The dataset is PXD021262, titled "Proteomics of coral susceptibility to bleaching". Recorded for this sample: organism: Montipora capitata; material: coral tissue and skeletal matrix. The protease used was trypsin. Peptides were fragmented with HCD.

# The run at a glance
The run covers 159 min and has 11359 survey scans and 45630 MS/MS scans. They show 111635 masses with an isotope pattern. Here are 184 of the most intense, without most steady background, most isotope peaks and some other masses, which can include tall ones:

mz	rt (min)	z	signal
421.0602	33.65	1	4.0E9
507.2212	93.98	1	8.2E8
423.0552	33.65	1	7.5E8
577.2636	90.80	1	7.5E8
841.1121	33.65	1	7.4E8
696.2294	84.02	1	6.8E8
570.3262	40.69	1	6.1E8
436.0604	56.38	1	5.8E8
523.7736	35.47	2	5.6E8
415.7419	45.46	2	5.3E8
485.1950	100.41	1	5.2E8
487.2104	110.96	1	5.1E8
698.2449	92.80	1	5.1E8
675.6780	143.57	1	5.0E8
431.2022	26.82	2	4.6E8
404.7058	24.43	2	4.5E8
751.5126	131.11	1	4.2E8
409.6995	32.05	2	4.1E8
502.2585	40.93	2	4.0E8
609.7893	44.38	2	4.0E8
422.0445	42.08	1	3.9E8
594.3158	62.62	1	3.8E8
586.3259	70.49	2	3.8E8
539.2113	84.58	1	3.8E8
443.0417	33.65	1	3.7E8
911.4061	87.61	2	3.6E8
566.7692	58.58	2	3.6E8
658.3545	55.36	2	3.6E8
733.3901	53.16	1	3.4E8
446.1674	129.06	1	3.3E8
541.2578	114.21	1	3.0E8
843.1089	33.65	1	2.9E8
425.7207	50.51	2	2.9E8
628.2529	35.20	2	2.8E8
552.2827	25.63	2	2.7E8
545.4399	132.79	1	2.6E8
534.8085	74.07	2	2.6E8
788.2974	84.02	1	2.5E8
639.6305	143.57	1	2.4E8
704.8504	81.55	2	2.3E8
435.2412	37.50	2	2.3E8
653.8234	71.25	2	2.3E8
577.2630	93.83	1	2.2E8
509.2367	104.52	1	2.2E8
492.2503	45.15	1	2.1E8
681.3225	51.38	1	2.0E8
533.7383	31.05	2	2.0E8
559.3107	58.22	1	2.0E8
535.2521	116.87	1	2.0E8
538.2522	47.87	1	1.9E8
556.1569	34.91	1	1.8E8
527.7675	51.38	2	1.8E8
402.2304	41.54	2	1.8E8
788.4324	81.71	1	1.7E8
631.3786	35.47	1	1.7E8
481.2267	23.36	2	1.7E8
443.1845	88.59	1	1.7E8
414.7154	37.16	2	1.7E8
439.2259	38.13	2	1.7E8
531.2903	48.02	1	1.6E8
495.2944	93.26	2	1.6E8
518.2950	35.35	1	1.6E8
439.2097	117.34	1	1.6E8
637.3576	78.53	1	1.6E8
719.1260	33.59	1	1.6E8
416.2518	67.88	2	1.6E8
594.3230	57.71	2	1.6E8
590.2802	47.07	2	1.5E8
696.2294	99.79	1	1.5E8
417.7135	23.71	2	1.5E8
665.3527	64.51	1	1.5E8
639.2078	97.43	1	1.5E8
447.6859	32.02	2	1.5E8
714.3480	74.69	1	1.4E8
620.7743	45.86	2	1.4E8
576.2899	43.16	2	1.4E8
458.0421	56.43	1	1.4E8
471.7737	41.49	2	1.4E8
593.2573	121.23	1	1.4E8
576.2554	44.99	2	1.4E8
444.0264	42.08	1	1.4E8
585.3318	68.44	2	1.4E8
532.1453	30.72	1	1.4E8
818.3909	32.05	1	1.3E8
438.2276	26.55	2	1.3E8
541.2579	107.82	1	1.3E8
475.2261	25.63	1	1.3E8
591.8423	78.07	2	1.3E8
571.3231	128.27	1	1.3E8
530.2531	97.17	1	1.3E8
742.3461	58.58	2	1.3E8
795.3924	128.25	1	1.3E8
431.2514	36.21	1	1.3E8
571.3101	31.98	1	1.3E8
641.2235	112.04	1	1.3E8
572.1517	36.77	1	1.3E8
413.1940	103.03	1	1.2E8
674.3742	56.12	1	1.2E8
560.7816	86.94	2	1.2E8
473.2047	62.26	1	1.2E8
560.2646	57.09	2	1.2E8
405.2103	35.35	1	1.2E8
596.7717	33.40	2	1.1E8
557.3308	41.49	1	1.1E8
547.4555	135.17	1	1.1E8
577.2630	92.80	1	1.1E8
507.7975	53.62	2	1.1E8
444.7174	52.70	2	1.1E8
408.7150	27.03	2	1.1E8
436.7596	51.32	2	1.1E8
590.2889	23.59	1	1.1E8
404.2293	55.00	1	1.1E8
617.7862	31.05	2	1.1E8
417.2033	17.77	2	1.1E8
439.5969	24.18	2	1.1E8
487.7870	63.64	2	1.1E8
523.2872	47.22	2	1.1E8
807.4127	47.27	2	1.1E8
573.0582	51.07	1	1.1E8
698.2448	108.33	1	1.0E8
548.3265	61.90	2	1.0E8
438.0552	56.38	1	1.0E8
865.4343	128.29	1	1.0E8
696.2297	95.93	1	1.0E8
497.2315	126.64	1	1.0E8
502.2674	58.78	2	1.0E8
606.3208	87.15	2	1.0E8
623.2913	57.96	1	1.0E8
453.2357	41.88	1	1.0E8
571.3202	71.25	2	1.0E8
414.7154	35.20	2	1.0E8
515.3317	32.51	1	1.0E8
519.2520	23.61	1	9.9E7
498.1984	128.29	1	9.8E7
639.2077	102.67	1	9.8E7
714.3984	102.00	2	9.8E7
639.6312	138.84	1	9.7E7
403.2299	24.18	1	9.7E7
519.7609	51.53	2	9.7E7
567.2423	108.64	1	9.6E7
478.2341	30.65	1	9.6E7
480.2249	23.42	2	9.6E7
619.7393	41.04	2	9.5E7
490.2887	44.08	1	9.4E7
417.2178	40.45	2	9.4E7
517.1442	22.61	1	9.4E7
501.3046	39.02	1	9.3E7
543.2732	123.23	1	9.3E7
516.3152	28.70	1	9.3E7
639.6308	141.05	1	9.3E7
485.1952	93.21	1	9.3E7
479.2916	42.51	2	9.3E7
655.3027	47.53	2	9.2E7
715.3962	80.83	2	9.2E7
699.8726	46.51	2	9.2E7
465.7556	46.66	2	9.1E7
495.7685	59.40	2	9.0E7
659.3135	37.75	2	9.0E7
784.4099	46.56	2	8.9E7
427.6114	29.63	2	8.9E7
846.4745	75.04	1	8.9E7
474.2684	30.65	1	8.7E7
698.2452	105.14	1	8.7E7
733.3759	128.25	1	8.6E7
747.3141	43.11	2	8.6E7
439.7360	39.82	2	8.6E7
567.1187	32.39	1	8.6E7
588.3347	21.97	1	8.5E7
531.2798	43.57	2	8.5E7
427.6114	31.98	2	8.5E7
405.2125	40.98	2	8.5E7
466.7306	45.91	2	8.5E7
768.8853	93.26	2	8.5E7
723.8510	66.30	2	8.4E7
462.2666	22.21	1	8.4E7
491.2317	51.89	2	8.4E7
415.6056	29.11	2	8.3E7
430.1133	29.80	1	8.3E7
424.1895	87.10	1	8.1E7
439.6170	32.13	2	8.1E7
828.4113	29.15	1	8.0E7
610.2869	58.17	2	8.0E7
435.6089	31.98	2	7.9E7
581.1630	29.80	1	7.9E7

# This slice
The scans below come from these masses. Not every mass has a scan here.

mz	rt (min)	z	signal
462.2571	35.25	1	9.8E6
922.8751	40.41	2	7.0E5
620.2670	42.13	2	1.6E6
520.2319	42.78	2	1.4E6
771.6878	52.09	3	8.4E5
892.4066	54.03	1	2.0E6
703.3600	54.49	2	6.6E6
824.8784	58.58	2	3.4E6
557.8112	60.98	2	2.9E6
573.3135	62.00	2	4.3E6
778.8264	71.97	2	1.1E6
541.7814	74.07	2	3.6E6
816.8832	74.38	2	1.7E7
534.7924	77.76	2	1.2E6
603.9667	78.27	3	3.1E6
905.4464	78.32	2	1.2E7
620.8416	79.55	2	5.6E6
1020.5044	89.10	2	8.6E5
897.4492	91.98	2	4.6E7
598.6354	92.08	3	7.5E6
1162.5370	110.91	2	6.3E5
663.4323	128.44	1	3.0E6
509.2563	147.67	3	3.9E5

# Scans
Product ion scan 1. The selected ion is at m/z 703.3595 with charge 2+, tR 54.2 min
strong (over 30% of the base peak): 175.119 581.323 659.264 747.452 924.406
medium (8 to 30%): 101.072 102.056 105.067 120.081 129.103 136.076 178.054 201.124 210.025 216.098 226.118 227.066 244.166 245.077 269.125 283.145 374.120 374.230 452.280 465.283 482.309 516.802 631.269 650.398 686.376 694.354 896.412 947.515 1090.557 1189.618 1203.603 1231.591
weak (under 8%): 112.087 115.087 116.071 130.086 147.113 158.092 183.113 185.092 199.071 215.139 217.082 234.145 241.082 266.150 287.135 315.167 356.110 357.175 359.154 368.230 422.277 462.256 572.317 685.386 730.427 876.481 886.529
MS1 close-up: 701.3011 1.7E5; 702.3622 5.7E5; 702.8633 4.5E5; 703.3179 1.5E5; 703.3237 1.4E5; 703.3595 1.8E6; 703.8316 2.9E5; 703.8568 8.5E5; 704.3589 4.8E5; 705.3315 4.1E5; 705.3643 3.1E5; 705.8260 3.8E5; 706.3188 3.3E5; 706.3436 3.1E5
Leading candidate: QSANEEPPIPPAR
Conf.: 0.99
Explained peaks: a1 = 101.07, imm. E = 102.06, imm. R-NH3 = 112.09, y1-NH3 = 158.09, y1 = 175.12, b2-NH3 = 199.07, b2 = 216.10, internal-PPA = 266.15, b3-H2O = 269.13, b3 = 287.14, y7^2 = 374.23, a6 = 631.27, y6 = 650.40, b6 = 659.26, precursor-H2O^2 = 694.35, y7-NH3 = 730.43, y7 = 747.45, a12 = 1203.60, b12 = 1231.59

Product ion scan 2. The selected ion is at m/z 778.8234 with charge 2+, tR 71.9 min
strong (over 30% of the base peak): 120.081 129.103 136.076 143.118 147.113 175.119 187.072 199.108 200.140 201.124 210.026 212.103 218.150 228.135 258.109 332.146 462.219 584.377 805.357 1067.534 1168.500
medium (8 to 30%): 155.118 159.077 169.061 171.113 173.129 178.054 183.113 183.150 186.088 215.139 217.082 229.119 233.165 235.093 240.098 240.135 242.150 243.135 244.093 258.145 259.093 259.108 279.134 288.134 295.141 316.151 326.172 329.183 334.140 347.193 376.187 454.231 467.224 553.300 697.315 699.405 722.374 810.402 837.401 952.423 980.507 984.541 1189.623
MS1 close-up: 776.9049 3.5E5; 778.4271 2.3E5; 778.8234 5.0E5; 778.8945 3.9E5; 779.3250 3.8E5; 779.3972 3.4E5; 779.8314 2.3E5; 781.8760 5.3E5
Leading candidate: EGAMSEDDFIDEAK
Conf.: 0.90
Explained peaks: imm. F = 120.08, y1-H2O = 129.10, y1 = 147.11, a2 = 159.08, b2-H2O = 169.06, b2 = 187.07, y2-H2O = 200.14, y2-NH3 = 201.12, y2 = 218.15, b3-H2O = 240.10, b3 = 258.11, y3-H2O = 329.18, y3 = 347.19, internal-DFI = 376.19, y4 = 462.22, y6 = 722.37, y7 = 837.40, y8 = 952.42, y10 = 1168.50

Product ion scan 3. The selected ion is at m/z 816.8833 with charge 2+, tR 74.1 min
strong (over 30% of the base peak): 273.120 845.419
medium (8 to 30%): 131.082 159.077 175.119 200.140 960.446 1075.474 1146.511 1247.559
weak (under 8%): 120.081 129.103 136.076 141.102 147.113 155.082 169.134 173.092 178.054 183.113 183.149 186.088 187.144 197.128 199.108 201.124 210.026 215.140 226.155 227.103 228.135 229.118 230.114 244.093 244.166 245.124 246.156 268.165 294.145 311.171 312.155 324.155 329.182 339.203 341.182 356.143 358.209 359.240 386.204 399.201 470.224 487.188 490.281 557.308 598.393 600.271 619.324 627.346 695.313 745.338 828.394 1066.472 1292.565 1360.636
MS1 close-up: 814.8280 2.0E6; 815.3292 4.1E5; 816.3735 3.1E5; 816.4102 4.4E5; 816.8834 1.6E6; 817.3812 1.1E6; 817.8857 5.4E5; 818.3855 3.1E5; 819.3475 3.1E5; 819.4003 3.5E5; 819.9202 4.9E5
Leading candidate: SANITADDPEEMIAR
Conf.: 0.99
Explained peaks: a2 = 131.08, internal-TA-H2O = 155.08, b2 = 159.08, internal-TA = 173.09, y1 = 175.12, internal-AN = 186.09, internal-IT-CO = 187.14, internal-IT-H2O = 197.13, internal-PE-CO = 199.11, internal-NI-CO = 200.14, internal-IT = 215.14, internal-PE = 227.10, internal-NI = 228.14, a3 = 245.12, y2 = 246.16, b3 = 273.12, internal-NIT-H2O = 311.17, internal-NIT = 329.18, internal-PEE = 356.14, a4 = 358.21, y3 = 359.24, b4 = 386.20, b5-NH3 = 470.22, internal-PEEM = 487.19, y4 = 490.28, internal-PEEMI = 600.27, y5 = 619.32, y7-NH3 = 828.39, y7 = 845.42, y8 = 960.45, y9 = 1075.47, y10 = 1146.51, y11 = 1247.56, y12 = 1360.64

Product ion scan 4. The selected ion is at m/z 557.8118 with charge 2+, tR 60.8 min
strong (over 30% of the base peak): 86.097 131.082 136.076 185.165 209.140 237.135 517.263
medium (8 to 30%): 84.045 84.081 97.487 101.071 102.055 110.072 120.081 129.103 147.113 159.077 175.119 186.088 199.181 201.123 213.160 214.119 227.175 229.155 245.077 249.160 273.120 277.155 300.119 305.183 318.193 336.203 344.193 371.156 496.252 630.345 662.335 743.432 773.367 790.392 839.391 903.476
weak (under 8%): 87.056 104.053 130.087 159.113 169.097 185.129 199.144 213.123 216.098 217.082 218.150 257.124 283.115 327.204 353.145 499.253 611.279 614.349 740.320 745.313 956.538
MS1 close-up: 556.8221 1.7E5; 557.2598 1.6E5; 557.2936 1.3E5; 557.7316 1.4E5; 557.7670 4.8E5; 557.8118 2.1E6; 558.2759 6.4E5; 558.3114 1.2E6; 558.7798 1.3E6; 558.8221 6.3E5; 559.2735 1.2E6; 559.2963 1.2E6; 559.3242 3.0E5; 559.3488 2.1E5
Leading candidate: SAGGVLLPDSAK
Conf.: 0.99
Explained peaks: imm. K-NH3 = 84.08, imm. L/I = 86.10, y1-H2O = 129.10, y1-NH3 = 130.09, a2 = 131.08, y1 = 147.11, b2 = 159.08, internal-AGG = 186.09, y2-NH3 = 201.12, internal-GGV = 214.12, b3 = 216.10, y2 = 218.15, b4 = 273.12, internal-PDS = 300.12, y3 = 305.18, internal-GGVL = 327.20, internal-PDSA = 371.16, y5-H2O = 499.25, y5 = 517.26, y6 = 630.35, y7 = 743.43, y10 = 956.54

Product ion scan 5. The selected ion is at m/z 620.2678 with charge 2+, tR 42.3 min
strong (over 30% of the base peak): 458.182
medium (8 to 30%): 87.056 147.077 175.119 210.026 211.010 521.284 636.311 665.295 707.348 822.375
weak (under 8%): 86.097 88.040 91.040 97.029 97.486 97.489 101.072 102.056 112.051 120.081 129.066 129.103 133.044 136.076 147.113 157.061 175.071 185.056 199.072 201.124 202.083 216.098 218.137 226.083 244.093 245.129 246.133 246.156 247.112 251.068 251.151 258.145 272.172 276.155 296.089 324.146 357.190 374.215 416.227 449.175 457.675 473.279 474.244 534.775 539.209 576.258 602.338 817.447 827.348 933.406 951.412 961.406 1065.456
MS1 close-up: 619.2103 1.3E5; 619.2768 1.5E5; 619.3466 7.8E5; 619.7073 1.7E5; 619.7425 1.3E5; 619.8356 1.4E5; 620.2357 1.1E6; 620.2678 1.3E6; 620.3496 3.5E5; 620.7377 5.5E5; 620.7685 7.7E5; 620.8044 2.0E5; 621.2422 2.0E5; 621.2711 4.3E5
Leading candidate: SSNEDADFQAR
Conf.: 0.99
Explained peaks: imm. N = 87.06, imm. D = 88.04, imm. Q = 101.07, imm. E = 102.06, imm. F = 120.08, a2 = 147.08, b2-H2O = 157.06, b2 = 175.07, y1 = 175.12, y2 = 246.16, y3-NH3 = 357.19, y3 = 374.22, y4 = 521.28, y5 = 636.31, y6 = 707.35, y7 = 822.38, y8-H2O = 933.41, y8 = 951.41, y9 = 1065.46

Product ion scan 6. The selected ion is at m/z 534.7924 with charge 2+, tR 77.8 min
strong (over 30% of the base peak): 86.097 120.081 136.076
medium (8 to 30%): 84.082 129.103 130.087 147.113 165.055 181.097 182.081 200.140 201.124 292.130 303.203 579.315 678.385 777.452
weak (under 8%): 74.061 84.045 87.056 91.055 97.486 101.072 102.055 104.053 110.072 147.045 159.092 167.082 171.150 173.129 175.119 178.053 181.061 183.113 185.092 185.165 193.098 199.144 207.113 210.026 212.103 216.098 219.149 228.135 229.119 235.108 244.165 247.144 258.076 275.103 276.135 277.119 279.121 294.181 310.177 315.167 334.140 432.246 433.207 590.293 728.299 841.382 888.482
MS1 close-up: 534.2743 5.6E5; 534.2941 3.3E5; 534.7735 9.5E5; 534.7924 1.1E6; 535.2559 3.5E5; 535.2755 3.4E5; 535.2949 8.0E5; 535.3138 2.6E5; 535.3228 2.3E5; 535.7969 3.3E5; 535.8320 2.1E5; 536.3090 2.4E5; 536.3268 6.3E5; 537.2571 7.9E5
Leading candidate: YQVVFEGVK
Conf.: 0.99
Explained peaks: imm. E-H2O = 84.05, imm. K-NH3 = 84.08, imm. Q = 101.07, imm. E = 102.06, imm. F = 120.08, y1-H2O = 129.10, y1-NH3 = 130.09, imm. Y = 136.08, y1 = 147.11, b2-NH3 = 275.10, b2 = 292.13, y3 = 303.20, internal-FEG = 334.14, y4 = 432.25, internal-VFEG = 433.21, y5 = 579.32, y6 = 678.39, y7 = 777.45, y8-NH3 = 888.48

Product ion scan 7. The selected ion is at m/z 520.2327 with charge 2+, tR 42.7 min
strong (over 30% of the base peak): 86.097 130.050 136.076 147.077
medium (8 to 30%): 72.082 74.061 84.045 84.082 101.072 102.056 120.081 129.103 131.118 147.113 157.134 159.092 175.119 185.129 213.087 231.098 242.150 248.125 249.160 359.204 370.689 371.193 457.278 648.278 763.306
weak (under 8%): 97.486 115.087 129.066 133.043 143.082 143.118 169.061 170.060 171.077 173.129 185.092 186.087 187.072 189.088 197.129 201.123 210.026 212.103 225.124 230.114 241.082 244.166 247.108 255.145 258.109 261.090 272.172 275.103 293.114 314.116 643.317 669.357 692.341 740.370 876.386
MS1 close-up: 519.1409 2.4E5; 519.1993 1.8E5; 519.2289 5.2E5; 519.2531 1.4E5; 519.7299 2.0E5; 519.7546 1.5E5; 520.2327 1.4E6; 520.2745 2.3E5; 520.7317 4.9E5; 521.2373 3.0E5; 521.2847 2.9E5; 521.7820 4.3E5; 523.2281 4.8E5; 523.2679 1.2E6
Leading candidate: YLDC[+57.0215]ESPR
Conf.: 0.99
Explained peaks: imm. E-H2O = 84.05, imm. L/I = 86.10, imm. E = 102.06, imm. C(cam) = 133.04, imm. Y = 136.08, y1 = 175.12, a2 = 249.16, y2-NH3 = 255.15, y2 = 272.17, y3 = 359.20, y5 = 648.28, y6 = 763.31, y7 = 876.39

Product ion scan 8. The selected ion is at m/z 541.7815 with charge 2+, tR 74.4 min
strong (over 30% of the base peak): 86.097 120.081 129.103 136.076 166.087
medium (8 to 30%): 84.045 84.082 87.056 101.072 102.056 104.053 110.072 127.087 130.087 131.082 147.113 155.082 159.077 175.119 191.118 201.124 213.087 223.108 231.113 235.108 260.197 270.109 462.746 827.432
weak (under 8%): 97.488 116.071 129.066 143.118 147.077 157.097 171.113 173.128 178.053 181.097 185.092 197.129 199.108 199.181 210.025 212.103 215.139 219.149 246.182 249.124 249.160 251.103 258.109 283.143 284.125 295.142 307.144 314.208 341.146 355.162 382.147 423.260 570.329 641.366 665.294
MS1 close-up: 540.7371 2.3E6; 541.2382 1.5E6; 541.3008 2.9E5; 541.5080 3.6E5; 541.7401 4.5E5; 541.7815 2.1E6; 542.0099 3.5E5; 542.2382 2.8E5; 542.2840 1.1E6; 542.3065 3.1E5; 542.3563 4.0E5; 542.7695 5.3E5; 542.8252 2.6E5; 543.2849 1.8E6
Leading candidate: TGPGEAYFIK
Conf.: 0.99
Explained peaks: imm. E-H2O = 84.05, imm. K-NH3 = 84.08, imm. L/I = 86.10, imm. E = 102.06, imm. F = 120.08, internal-GP-CO = 127.09, y1-H2O = 129.10, y1-NH3 = 130.09, a2 = 131.08, imm. Y = 136.08, y1 = 147.11, internal-GP = 155.08, b2 = 159.08, internal-GPG = 212.10, internal-AY = 235.11, internal-GEA = 258.11, y2 = 260.20, internal-PGE = 284.13, b4-H2O = 295.14, internal-GPGE = 341.15, internal-PGEA = 355.16, y8^2 = 462.75, y4 = 570.33, y5 = 641.37, internal-PGEAYF = 665.29, y7 = 827.43

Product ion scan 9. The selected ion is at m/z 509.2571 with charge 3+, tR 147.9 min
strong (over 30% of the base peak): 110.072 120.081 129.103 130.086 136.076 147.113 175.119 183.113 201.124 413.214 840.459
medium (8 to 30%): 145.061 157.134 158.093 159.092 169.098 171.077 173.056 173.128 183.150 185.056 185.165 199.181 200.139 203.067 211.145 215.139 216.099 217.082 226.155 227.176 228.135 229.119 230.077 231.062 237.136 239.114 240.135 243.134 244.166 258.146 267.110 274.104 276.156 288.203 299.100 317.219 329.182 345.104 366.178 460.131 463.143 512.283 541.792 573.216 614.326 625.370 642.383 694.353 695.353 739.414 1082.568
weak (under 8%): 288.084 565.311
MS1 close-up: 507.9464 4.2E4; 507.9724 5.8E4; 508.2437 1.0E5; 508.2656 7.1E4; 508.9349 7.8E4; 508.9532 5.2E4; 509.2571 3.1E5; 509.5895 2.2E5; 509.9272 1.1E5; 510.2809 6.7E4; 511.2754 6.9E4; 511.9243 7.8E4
Leading candidate: LDDGGDLTNLVHEK
Conf.: 0.99
Explained peaks: imm. H = 110.07, y1-H2O = 129.10, y1-NH3 = 130.09, y1 = 147.11, a2 = 201.12, b2 = 229.12, internal-DGG = 230.08, y2-H2O = 258.15, y2 = 276.16, internal-DDG = 288.08, internal-LTN = 329.18, internal-DDGG = 345.10, internal-VHE = 366.18, y3 = 413.21, y4 = 512.28, b6 = 573.22, y5 = 625.37, y6 = 739.41, y7 = 840.46

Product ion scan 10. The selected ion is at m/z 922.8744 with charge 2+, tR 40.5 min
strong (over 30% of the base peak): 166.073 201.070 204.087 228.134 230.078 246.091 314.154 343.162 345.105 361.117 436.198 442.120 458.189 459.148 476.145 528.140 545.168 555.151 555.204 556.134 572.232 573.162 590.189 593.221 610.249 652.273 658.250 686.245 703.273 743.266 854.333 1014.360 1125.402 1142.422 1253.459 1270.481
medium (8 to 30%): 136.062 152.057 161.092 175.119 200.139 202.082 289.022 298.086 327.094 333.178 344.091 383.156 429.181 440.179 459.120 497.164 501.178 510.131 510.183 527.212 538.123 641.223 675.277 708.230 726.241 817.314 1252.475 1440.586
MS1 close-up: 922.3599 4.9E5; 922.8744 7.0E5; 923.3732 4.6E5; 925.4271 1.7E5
Leading candidate: TSTDGLQQC[+57.0215]SDTDTC[+57.0215]R
Conf.: 0.99
Explained peaks: a2 = 161.09, y1 = 175.12, y3 = 436.20, y5 = 652.27, y7 = 854.33, y8 = 1014.36, y9-NH3 = 1125.40, y9 = 1142.42, y10-H2O = 1252.48, y10-NH3 = 1253.46, y10 = 1270.48, y12 = 1440.59

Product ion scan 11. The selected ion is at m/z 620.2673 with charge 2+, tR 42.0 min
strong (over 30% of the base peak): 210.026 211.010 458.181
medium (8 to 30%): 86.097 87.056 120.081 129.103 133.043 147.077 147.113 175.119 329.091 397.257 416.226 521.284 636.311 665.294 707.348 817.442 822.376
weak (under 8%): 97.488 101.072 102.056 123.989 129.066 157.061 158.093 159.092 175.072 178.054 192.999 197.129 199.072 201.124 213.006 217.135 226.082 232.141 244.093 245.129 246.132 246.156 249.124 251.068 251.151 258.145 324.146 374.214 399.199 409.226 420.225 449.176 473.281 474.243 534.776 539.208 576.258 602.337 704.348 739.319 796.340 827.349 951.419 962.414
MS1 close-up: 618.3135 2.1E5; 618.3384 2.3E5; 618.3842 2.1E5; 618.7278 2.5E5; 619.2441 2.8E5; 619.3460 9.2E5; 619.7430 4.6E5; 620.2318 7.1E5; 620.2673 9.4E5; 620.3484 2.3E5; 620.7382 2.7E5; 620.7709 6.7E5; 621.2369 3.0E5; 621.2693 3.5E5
Same precursor as scan 5 and at about the same time. The peaks in common include scan 5's y1, y2, y3, y4, y5, y6, y7 and y8.
Leading candidate: SSNEDADFQAR
Conf.: 0.99
Explained peaks: imm. N = 87.06, imm. Q = 101.07, imm. E = 102.06, imm. F = 120.08, a2 = 147.08, b2-H2O = 157.06, y1-NH3 = 158.09, b2 = 175.07, y1 = 175.12, y2 = 246.16, y3 = 374.21, y4 = 521.28, y5 = 636.31, y6 = 707.35, y7 = 822.38, y8 = 951.42

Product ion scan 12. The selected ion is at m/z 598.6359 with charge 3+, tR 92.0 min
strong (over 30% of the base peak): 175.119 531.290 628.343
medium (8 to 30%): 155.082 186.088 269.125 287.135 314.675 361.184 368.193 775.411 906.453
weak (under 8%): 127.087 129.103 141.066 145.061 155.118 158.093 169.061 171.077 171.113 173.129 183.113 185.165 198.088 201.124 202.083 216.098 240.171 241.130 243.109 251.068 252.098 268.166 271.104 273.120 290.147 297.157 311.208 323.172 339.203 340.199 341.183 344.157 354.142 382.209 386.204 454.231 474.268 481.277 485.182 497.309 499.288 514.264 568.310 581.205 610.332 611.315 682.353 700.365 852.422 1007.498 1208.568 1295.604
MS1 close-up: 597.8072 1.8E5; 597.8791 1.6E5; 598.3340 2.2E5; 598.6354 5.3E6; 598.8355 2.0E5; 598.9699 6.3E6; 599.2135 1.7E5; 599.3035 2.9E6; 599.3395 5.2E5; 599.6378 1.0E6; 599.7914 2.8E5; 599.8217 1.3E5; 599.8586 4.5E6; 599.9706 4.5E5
Leading candidate: ANTVLSGGSTMFPGIADR
Conf.: 0.99
Explained peaks: internal-PG-CO = 127.09, internal-SG = 145.06, internal-PG = 155.08, a2 = 158.09, b2-NH3 = 169.06, internal-GI = 171.11, internal-TV-CO = 173.13, y1 = 175.12, internal-TV-H2O = 183.11, b2 = 186.09, internal-NT-H2O = 198.09, internal-TV = 201.12, internal-SGG = 202.08, internal-NT = 216.10, internal-PGI = 268.17, b3-H2O = 269.13, y2-NH3 = 273.12, b3 = 287.14, y2 = 290.15, y6^2 = 314.68, internal-PGIA = 339.20, y3-NH3 = 344.16, y3 = 361.18, b4-H2O = 368.19, b4 = 386.20, internal-PGIAD = 454.23, y4 = 474.27, b5-H2O = 481.28, b5 = 499.29, y5-NH3 = 514.26, y5 = 531.29, b6-H2O = 568.31, y6-H2O = 610.33, y6-NH3 = 611.32, y6 = 628.34, b8-H2O = 682.35, b8 = 700.37, y7 = 775.41, y8 = 906.45, y9 = 1007.50, y12 = 1208.57, y13 = 1295.60

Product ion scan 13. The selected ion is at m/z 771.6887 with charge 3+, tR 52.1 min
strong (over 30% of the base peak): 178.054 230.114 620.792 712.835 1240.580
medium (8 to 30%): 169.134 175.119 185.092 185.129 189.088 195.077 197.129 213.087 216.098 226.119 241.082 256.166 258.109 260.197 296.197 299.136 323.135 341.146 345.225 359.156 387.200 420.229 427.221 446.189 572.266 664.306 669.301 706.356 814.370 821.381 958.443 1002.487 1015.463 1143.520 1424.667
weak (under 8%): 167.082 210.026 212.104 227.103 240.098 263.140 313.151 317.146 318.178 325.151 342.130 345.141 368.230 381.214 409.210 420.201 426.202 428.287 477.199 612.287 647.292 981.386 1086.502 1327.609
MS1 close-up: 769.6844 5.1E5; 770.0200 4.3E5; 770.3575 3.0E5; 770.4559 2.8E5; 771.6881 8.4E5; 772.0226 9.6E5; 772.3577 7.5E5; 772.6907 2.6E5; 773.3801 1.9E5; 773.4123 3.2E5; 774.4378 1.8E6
Leading candidate: TSQETQVDPSPGAGHDQSAC[+57.0215]LK
Conf.: 0.99
Explained peaks: internal-PS-H2O = 167.08, internal-PS = 185.09, b2 = 189.09, internal-TQ-H2O = 212.10, internal-DP = 213.09, internal-SQ = 216.10, internal-PGA = 226.12, internal-TQ = 230.11, internal-QE-H2O = 240.10, internal-QE = 258.11, y2 = 260.20, b3-H2O = 299.14, internal-SPGA = 313.15, b3 = 317.15, internal-QET-H2O = 341.15, internal-SQE = 345.14, internal-QET = 359.16, internal-PGAGH = 420.20, y3 = 420.23, b4 = 446.19, y11^2 = 572.27, y12^2 = 620.79, y13^2 = 664.31, y6 = 706.36, y14^2 = 712.84, y7 = 821.38, y8 = 958.44, y9 = 1015.46, y10 = 1086.50, y11 = 1143.52, y12 = 1240.58, y13 = 1327.61, y14 = 1424.67

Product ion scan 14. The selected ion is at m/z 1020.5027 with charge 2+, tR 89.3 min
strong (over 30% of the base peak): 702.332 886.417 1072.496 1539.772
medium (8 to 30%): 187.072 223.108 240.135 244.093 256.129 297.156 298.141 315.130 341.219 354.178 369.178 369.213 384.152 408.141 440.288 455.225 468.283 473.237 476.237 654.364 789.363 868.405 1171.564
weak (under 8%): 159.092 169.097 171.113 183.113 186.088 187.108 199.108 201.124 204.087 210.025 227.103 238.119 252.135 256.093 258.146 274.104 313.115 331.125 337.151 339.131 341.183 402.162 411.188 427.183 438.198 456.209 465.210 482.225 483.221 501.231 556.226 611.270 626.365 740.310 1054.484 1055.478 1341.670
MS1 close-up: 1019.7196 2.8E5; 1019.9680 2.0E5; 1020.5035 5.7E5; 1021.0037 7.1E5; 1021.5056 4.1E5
Leading candidate: GGGE[+14.0157]SVPTGLVWPSPEAEEK
Conf.: 0.60
Explained peaks: imm. W = 159.09, internal-SV-H2O = 169.10, internal-GL = 171.11, internal-SV = 187.11, internal-PT = 199.11, internal-PE = 227.10, internal-PTG-H2O = 238.12, internal-PTG = 256.13, y2-H2O = 258.15, internal-PEA = 298.14, b4 = 315.13, internal-PTGL = 369.21, b5-H2O = 384.15, b5 = 402.16, internal-PSPE = 411.19, internal-PEAE = 427.18, internal-PTGLV = 468.28, a6 = 473.24, y4 = 476.24, internal-PSPEA = 482.23, b6-H2O = 483.22, b6 = 501.23, internal-PEAEE = 556.23, internal-PSPEAE = 611.27, internal-PTGLVW = 654.36, y6 = 702.33, y7 = 789.36, y8-H2O = 868.41, y8 = 886.42, y9-H2O = 1054.48, y9-NH3 = 1055.48, y9 = 1072.50, y10 = 1171.56, y12 = 1341.67, y14 = 1539.77

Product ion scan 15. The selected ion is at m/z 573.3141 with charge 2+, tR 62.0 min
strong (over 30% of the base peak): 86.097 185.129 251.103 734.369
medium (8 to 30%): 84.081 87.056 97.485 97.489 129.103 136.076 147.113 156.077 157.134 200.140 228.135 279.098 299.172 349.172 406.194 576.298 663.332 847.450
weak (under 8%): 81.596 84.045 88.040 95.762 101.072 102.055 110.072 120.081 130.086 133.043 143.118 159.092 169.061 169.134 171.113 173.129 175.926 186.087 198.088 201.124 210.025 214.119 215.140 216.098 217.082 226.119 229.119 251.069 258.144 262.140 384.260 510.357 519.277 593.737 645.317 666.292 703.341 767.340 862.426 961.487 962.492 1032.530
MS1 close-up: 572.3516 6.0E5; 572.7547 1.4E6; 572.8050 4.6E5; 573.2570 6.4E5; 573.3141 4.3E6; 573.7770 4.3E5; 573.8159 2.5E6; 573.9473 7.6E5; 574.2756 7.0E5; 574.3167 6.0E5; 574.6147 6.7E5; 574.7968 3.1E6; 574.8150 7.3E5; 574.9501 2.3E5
Leading candidate: IANLASGLGSDK
Conf.: 0.99
Explained peaks: imm. K-NH3 = 84.08, imm. L/I = 86.10, imm. N = 87.06, imm. D = 88.04, y1-H2O = 129.10, y1-NH3 = 130.09, internal-GL-CO = 143.12, y1 = 147.11, a2 = 157.13, internal-GL = 171.11, b2 = 185.13, internal-AN = 186.09, internal-ASG-H2O = 198.09, internal-NL-CO = 200.14, internal-ASG = 216.10, internal-NL = 228.14, internal-SGL = 258.14, y2 = 262.14, b3 = 299.17, y3 = 349.17, y4 = 406.19, y5 = 519.28, y6 = 576.30, y7-H2O = 645.32, y7 = 663.33, y8 = 734.37, y9 = 847.45, y10 = 961.49, y11 = 1032.53

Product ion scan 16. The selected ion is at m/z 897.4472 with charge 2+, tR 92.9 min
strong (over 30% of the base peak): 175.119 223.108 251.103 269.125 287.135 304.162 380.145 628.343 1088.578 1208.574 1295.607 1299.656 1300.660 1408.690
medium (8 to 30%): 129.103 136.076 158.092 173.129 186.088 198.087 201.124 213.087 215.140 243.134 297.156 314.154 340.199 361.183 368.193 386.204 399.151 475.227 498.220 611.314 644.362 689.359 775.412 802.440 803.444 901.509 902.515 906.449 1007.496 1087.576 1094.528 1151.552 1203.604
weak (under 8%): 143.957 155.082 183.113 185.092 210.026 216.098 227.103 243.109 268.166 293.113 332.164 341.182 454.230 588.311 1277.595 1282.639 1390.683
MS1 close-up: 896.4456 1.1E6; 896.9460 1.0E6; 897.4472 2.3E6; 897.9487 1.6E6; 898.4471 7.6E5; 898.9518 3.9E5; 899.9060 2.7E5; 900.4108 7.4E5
Same neutral mass as scan 12, in a different charge state. The peaks in common include scan 12's y1, y3, y6, y7, y8, y9, y12 and y13.
Leading candidate: ANTVLSGGSTMFPGIADR
Conf.: 0.99
Explained peaks: internal-PG = 155.08, a2 = 158.09, internal-TV-CO = 173.13, y1 = 175.12, internal-TV-H2O = 183.11, b2 = 186.09, internal-NT-H2O = 198.09, internal-TV = 201.12, internal-NT = 216.10, internal-PGI = 268.17, b3-H2O = 269.13, b3 = 287.14, y3 = 361.18, b4-H2O = 368.19, b4 = 386.20, internal-PGIAD = 454.23, y6-NH3 = 611.31, y6 = 628.34, y7 = 775.41, y8 = 906.45, y9 = 1007.50, y10 = 1094.53, y11 = 1151.55, y12 = 1208.57, y13-H2O = 1277.60, y13 = 1295.61, y14-H2O = 1390.68, y14 = 1408.69

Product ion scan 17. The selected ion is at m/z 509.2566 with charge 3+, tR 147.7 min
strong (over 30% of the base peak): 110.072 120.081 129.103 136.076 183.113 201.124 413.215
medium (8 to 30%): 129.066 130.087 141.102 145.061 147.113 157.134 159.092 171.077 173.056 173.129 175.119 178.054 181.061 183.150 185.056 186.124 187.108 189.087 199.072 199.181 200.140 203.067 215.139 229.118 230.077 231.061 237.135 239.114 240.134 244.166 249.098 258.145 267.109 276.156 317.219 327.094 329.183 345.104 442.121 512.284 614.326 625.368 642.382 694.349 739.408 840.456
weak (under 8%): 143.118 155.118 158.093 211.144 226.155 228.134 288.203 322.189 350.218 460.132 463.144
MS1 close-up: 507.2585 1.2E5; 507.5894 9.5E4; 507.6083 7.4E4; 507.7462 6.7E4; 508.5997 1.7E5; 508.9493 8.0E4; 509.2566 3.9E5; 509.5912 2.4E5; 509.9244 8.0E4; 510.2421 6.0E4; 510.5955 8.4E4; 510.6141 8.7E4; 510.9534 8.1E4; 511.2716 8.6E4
The same precursor as scan 9 and at about the same time. The peaks in common include scan 9's b2, y1, y2, y3, y4, y5, y6 and y7.
Leading candidate: LDDGGDLTNLVHEK
Conf.: 0.99
Explained peaks: imm. H = 110.07, y1-H2O = 129.10, y1-NH3 = 130.09, y1 = 147.11, a2 = 201.12, b2 = 229.12, internal-DGG = 230.08, y2-H2O = 258.15, y2 = 276.16, internal-LTN = 329.18, internal-DDGG = 345.10, internal-LVH = 350.22, y3 = 413.22, y4 = 512.28, y5 = 625.37, y6 = 739.41, y7 = 840.46

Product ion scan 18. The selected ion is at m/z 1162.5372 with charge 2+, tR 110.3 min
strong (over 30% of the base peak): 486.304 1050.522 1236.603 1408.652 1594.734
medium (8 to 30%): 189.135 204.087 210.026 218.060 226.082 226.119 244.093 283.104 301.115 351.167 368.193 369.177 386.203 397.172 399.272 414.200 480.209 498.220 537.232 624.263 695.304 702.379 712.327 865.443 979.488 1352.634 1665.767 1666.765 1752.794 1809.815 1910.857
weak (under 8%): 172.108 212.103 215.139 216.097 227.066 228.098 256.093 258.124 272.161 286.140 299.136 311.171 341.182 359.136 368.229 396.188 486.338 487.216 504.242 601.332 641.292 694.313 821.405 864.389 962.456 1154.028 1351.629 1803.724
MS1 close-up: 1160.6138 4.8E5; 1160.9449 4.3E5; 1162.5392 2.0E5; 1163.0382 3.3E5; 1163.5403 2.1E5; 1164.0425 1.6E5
Leading candidate: QDGLTGSAWGDWANYTESPLR
Conf.: 0.99
Explained peaks: internal-LT = 215.14, a2 = 216.10, b2-H2O = 226.08, b2-NH3 = 227.07, b2 = 244.09, internal-AW = 258.12, internal-GLT = 272.16, b3-H2O = 283.10, internal-DGL = 286.14, b3 = 301.12, internal-WGD = 359.14, y3-NH3 = 368.23, a4 = 386.20, b4-H2O = 396.19, b4-NH3 = 397.17, b4 = 414.20, b5-NH3 = 498.22, y5 = 601.33, b7-H2O = 641.29, y6 = 702.38, b8-H2O = 712.33, y7 = 865.44, y8-NH3 = 962.46, y8 = 979.49, y9 = 1050.52, precursor-NH3^2 = 1154.03, y10 = 1236.60, y11 = 1351.63, y11 iso1 = 1352.63, y12 = 1408.65, y13 = 1594.73, y14 = 1665.77, y14 iso1 = 1666.77, y15 = 1752.79, y16 = 1809.82, y17 = 1910.86

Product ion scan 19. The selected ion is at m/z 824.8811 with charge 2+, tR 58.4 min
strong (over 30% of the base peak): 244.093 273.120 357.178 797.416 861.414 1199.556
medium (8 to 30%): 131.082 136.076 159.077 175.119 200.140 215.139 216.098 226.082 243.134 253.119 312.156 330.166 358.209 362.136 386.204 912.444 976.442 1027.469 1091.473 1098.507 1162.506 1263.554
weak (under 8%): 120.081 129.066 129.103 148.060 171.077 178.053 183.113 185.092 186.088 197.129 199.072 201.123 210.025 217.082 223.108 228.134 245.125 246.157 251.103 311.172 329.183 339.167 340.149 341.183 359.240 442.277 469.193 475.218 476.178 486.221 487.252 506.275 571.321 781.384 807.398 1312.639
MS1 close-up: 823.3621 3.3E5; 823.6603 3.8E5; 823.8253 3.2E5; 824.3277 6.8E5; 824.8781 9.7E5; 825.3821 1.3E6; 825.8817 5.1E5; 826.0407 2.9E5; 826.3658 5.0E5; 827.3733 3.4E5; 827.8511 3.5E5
Relative to scan 3, this peptide measures about 16.00 Da heavier. Shared peaks include that scan's b2, b3, b4, y1, y2 and y3. Shifted by that mass: scan 3's y4 to 506.28, y7 to 861.41, y8 to 976.44, y9 to 1091.47, y10 to 1162.51.
Leading candidate: SANITADDPEEM[+15.9949]IAR
Conf.: 0.99
Explained peaks: a2 = 131.08, b2 = 159.08, y1 = 175.12, a3 = 245.13, y2 = 246.16, b3 = 273.12, internal-NIT-H2O = 311.17, internal-NIT = 329.18, a4 = 358.21, y3 = 359.24, b4 = 386.20, y4-CH4SO = 442.28, b5 = 487.25, y4 = 506.28, y5-CH4SO = 571.32, y7-CH4SO = 797.42, y7 = 861.41, y8-CH4SO = 912.44, y8 = 976.44, y9-CH4SO = 1027.47, y9 = 1091.47, y10-CH4SO = 1098.51, y10 = 1162.51, y11-CH4SO = 1199.56, y11 = 1263.55, y12-CH4SO = 1312.64

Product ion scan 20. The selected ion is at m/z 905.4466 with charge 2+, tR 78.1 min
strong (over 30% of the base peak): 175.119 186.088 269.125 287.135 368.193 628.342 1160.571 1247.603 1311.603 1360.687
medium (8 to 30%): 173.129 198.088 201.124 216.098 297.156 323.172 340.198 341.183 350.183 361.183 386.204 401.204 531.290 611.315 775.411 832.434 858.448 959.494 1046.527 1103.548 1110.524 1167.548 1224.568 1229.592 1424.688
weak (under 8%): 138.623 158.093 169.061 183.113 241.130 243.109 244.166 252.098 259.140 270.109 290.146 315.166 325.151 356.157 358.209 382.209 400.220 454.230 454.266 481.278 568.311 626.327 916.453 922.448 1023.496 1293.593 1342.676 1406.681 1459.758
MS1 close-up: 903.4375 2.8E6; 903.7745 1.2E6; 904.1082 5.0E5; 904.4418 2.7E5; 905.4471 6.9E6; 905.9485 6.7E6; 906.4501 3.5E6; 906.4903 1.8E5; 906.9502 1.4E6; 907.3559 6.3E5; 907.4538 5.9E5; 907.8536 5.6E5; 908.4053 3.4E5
Compared with scan 12, this peptide measures about 15.99 Da heavier. The peaks in common include scan 12's b3, b4, y1, y2, y3, y5, y6 and y7. Shifted by that mass: scan 12's y8 to 922.45, y9 to 1023.50, y12 to 1224.57, y13 to 1311.60.
Leading candidate: ANTVLSGGSTM[+15.9949]FPGIADR
Conf.: 0.99
Explained peaks: a2 = 158.09, b2-NH3 = 169.06, internal-TV-CO = 173.13, y1 = 175.12, internal-TV-H2O = 183.11, b2 = 186.09, internal-NT-H2O = 198.09, internal-TV = 201.12, internal-NT = 216.10, a3 = 259.14, b3-H2O = 269.13, b3-NH3 = 270.11, b3 = 287.14, y2 = 290.15, internal-NTV-H2O = 297.16, internal-NTV = 315.17, a4 = 358.21, y3 = 361.18, b4-H2O = 368.19, b4 = 386.20, internal-PGIAD = 454.23, b5-H2O = 481.28, y5 = 531.29, b6-H2O = 568.31, y6-NH3 = 611.32, y6 = 628.34, y7 = 775.41, y8-CH4SO = 858.45, y8 = 922.45, y9-CH4SO = 959.49, y9 = 1023.50, y10-CH4SO = 1046.53, y11-CH4SO = 1103.55, y10 = 1110.52, y12-CH4SO = 1160.57, y11 = 1167.55, y12 = 1224.57, y13-CH4SO = 1247.60, y13-H2O = 1293.59, y13 = 1311.60, y14-CH4SO = 1360.69, y14-H2O = 1406.68, y14 = 1424.69, y15-CH4SO = 1459.76

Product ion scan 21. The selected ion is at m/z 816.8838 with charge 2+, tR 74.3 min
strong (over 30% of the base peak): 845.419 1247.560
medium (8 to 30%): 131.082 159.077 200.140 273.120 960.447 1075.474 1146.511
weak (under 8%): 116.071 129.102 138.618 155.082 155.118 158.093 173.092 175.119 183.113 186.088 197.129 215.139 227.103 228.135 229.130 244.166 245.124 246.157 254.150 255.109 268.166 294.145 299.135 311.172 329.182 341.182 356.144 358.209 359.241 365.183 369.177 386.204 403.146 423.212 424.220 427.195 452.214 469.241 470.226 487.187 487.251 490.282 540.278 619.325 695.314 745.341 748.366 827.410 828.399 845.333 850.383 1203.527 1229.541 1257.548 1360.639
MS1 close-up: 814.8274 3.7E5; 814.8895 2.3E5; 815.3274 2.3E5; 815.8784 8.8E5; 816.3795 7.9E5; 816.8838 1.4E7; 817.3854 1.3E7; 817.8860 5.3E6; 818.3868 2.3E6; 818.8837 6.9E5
The same precursor as scan 3 and at about the same time. Recurring here: that scan's y4, y5, y7, y8, y9, y10, y11 and y12.
Leading candidate: SANITADDPEEMIAR
Conf.: 0.99
Explained peaks: a2 = 131.08, internal-TA-H2O = 155.08, y1-NH3 = 158.09, b2 = 159.08, internal-TA = 173.09, y1 = 175.12, internal-AN = 186.09, internal-IT-H2O = 197.13, internal-NI-CO = 200.14, internal-IT = 215.14, internal-PE = 227.10, internal-NI = 228.14, y2-NH3 = 229.13, a3 = 245.12, y2 = 246.16, b3-H2O = 255.11, b3 = 273.12, internal-NIT-H2O = 311.17, internal-NIT = 329.18, internal-PEE = 356.14, a4 = 358.21, y3 = 359.24, b4-NH3 = 369.18, b4 = 386.20, internal-TADD = 403.15, y7^2 = 423.21, b5-H2O = 469.24, b5-NH3 = 470.23, internal-PEEM = 487.19, b5 = 487.25, y4 = 490.28, b6-H2O = 540.28, y5 = 619.33, y6 = 748.37, y7-H2O = 827.41, y7-NH3 = 828.40, y7 = 845.42, y8 = 960.45, y9 = 1075.47, y10 = 1146.51, y11-H2O = 1229.54, y11 = 1247.56, y12 = 1360.64

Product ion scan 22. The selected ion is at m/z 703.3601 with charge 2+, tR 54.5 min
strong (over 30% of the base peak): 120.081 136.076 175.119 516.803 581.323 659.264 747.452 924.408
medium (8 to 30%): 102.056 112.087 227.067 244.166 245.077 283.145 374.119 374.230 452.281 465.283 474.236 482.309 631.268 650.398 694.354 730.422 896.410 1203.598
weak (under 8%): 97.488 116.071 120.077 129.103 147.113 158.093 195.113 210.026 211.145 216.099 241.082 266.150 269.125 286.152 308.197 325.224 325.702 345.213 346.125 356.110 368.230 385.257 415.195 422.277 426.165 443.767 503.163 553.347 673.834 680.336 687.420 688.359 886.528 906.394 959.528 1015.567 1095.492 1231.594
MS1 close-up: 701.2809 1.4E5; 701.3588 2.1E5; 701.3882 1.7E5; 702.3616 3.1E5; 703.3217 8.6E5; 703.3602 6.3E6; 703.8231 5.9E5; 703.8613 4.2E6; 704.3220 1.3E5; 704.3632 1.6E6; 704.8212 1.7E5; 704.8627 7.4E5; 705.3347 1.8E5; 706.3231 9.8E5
Leading candidate: QSANEEPPIPPAR
Conf.: 0.35
Explained peaks: imm. E = 102.06, imm. R-NH3 = 112.09, y1-NH3 = 158.09, y1 = 175.12, b2 = 216.10, internal-PPA = 266.15, b3-H2O = 269.13, internal-PPI = 308.20, y6^2 = 325.70, y7^2 = 374.23, y5 = 553.35, a6 = 631.27, y6 = 650.40, b6 = 659.26, precursor-H2O^2 = 694.35, y7-NH3 = 730.42, y7 = 747.45, a12 = 1203.60, b12 = 1231.59

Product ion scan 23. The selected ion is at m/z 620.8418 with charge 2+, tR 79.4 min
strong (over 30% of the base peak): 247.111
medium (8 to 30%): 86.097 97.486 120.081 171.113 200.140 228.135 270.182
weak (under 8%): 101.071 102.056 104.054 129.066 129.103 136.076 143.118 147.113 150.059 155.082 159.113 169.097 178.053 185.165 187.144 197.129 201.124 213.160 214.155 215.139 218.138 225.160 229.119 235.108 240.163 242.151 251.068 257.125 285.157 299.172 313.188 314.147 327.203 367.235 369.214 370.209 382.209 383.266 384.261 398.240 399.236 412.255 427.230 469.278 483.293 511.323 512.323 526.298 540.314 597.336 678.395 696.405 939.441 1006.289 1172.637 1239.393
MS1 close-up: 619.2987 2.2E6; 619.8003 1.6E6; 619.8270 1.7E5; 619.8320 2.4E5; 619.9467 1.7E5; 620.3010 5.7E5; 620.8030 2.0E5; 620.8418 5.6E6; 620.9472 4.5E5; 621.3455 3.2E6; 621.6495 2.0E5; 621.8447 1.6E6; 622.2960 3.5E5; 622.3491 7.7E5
Leading candidate: VAVLGAAGGIGQPM
Conf.: 0.99
Explained peaks: imm. L/I = 86.10, imm. Q = 101.07, imm. M = 104.05, internal-GA = 129.07, a2 = 143.12, y1 = 150.06, b2 = 171.11, internal-VL-CO = 185.17, internal-VL = 213.16, internal-GGI = 228.14, internal-LGA = 242.15, y2 = 247.11, internal-GAAG = 257.13, b3 = 270.18, internal-GGIG = 285.16, internal-IGQ = 299.17, internal-LGAA = 313.19, b4 = 383.27, b6 = 511.32, b9-H2O = 678.40, b9 = 696.41

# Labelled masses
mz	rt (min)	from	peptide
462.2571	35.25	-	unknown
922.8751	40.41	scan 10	TSTDGLQQC[+57.0215]SDTDTC[+57.0215]R
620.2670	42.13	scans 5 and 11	SSNEDADFQAR
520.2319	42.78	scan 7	YLDC[+57.0215]ESPR
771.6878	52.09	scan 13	TSQETQVDPSPGAGHDQSAC[+57.0215]LK
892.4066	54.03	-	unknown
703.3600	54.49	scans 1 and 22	QSANEEPPIPPAR
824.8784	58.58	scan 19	SANITADDPEEM[+15.9949]IAR
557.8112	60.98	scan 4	SAGGVLLPDSAK
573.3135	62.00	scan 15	IANLASGLGSDK
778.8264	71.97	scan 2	EGAMSEDDFIDEAK
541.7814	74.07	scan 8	TGPGEAYFIK
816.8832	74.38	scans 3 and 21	SANITADDPEEMIAR
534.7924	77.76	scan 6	YQVVFEGVK
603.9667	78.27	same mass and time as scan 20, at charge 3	ANTVLSGGSTM[+15.9949]FPGIADR
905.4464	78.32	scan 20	ANTVLSGGSTM[+15.9949]FPGIADR
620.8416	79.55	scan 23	VAVLGAAGGIGQPM
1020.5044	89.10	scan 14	GGGE[+14.0157]SVPTGLVWPSPEAEEK (uncertain)
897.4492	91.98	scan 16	ANTVLSGGSTMFPGIADR
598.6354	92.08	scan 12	ANTVLSGGSTMFPGIADR
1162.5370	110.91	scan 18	QDGLTGSAWGDWANYTESPLR
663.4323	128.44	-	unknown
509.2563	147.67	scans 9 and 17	LDDGGDLTNLVHEK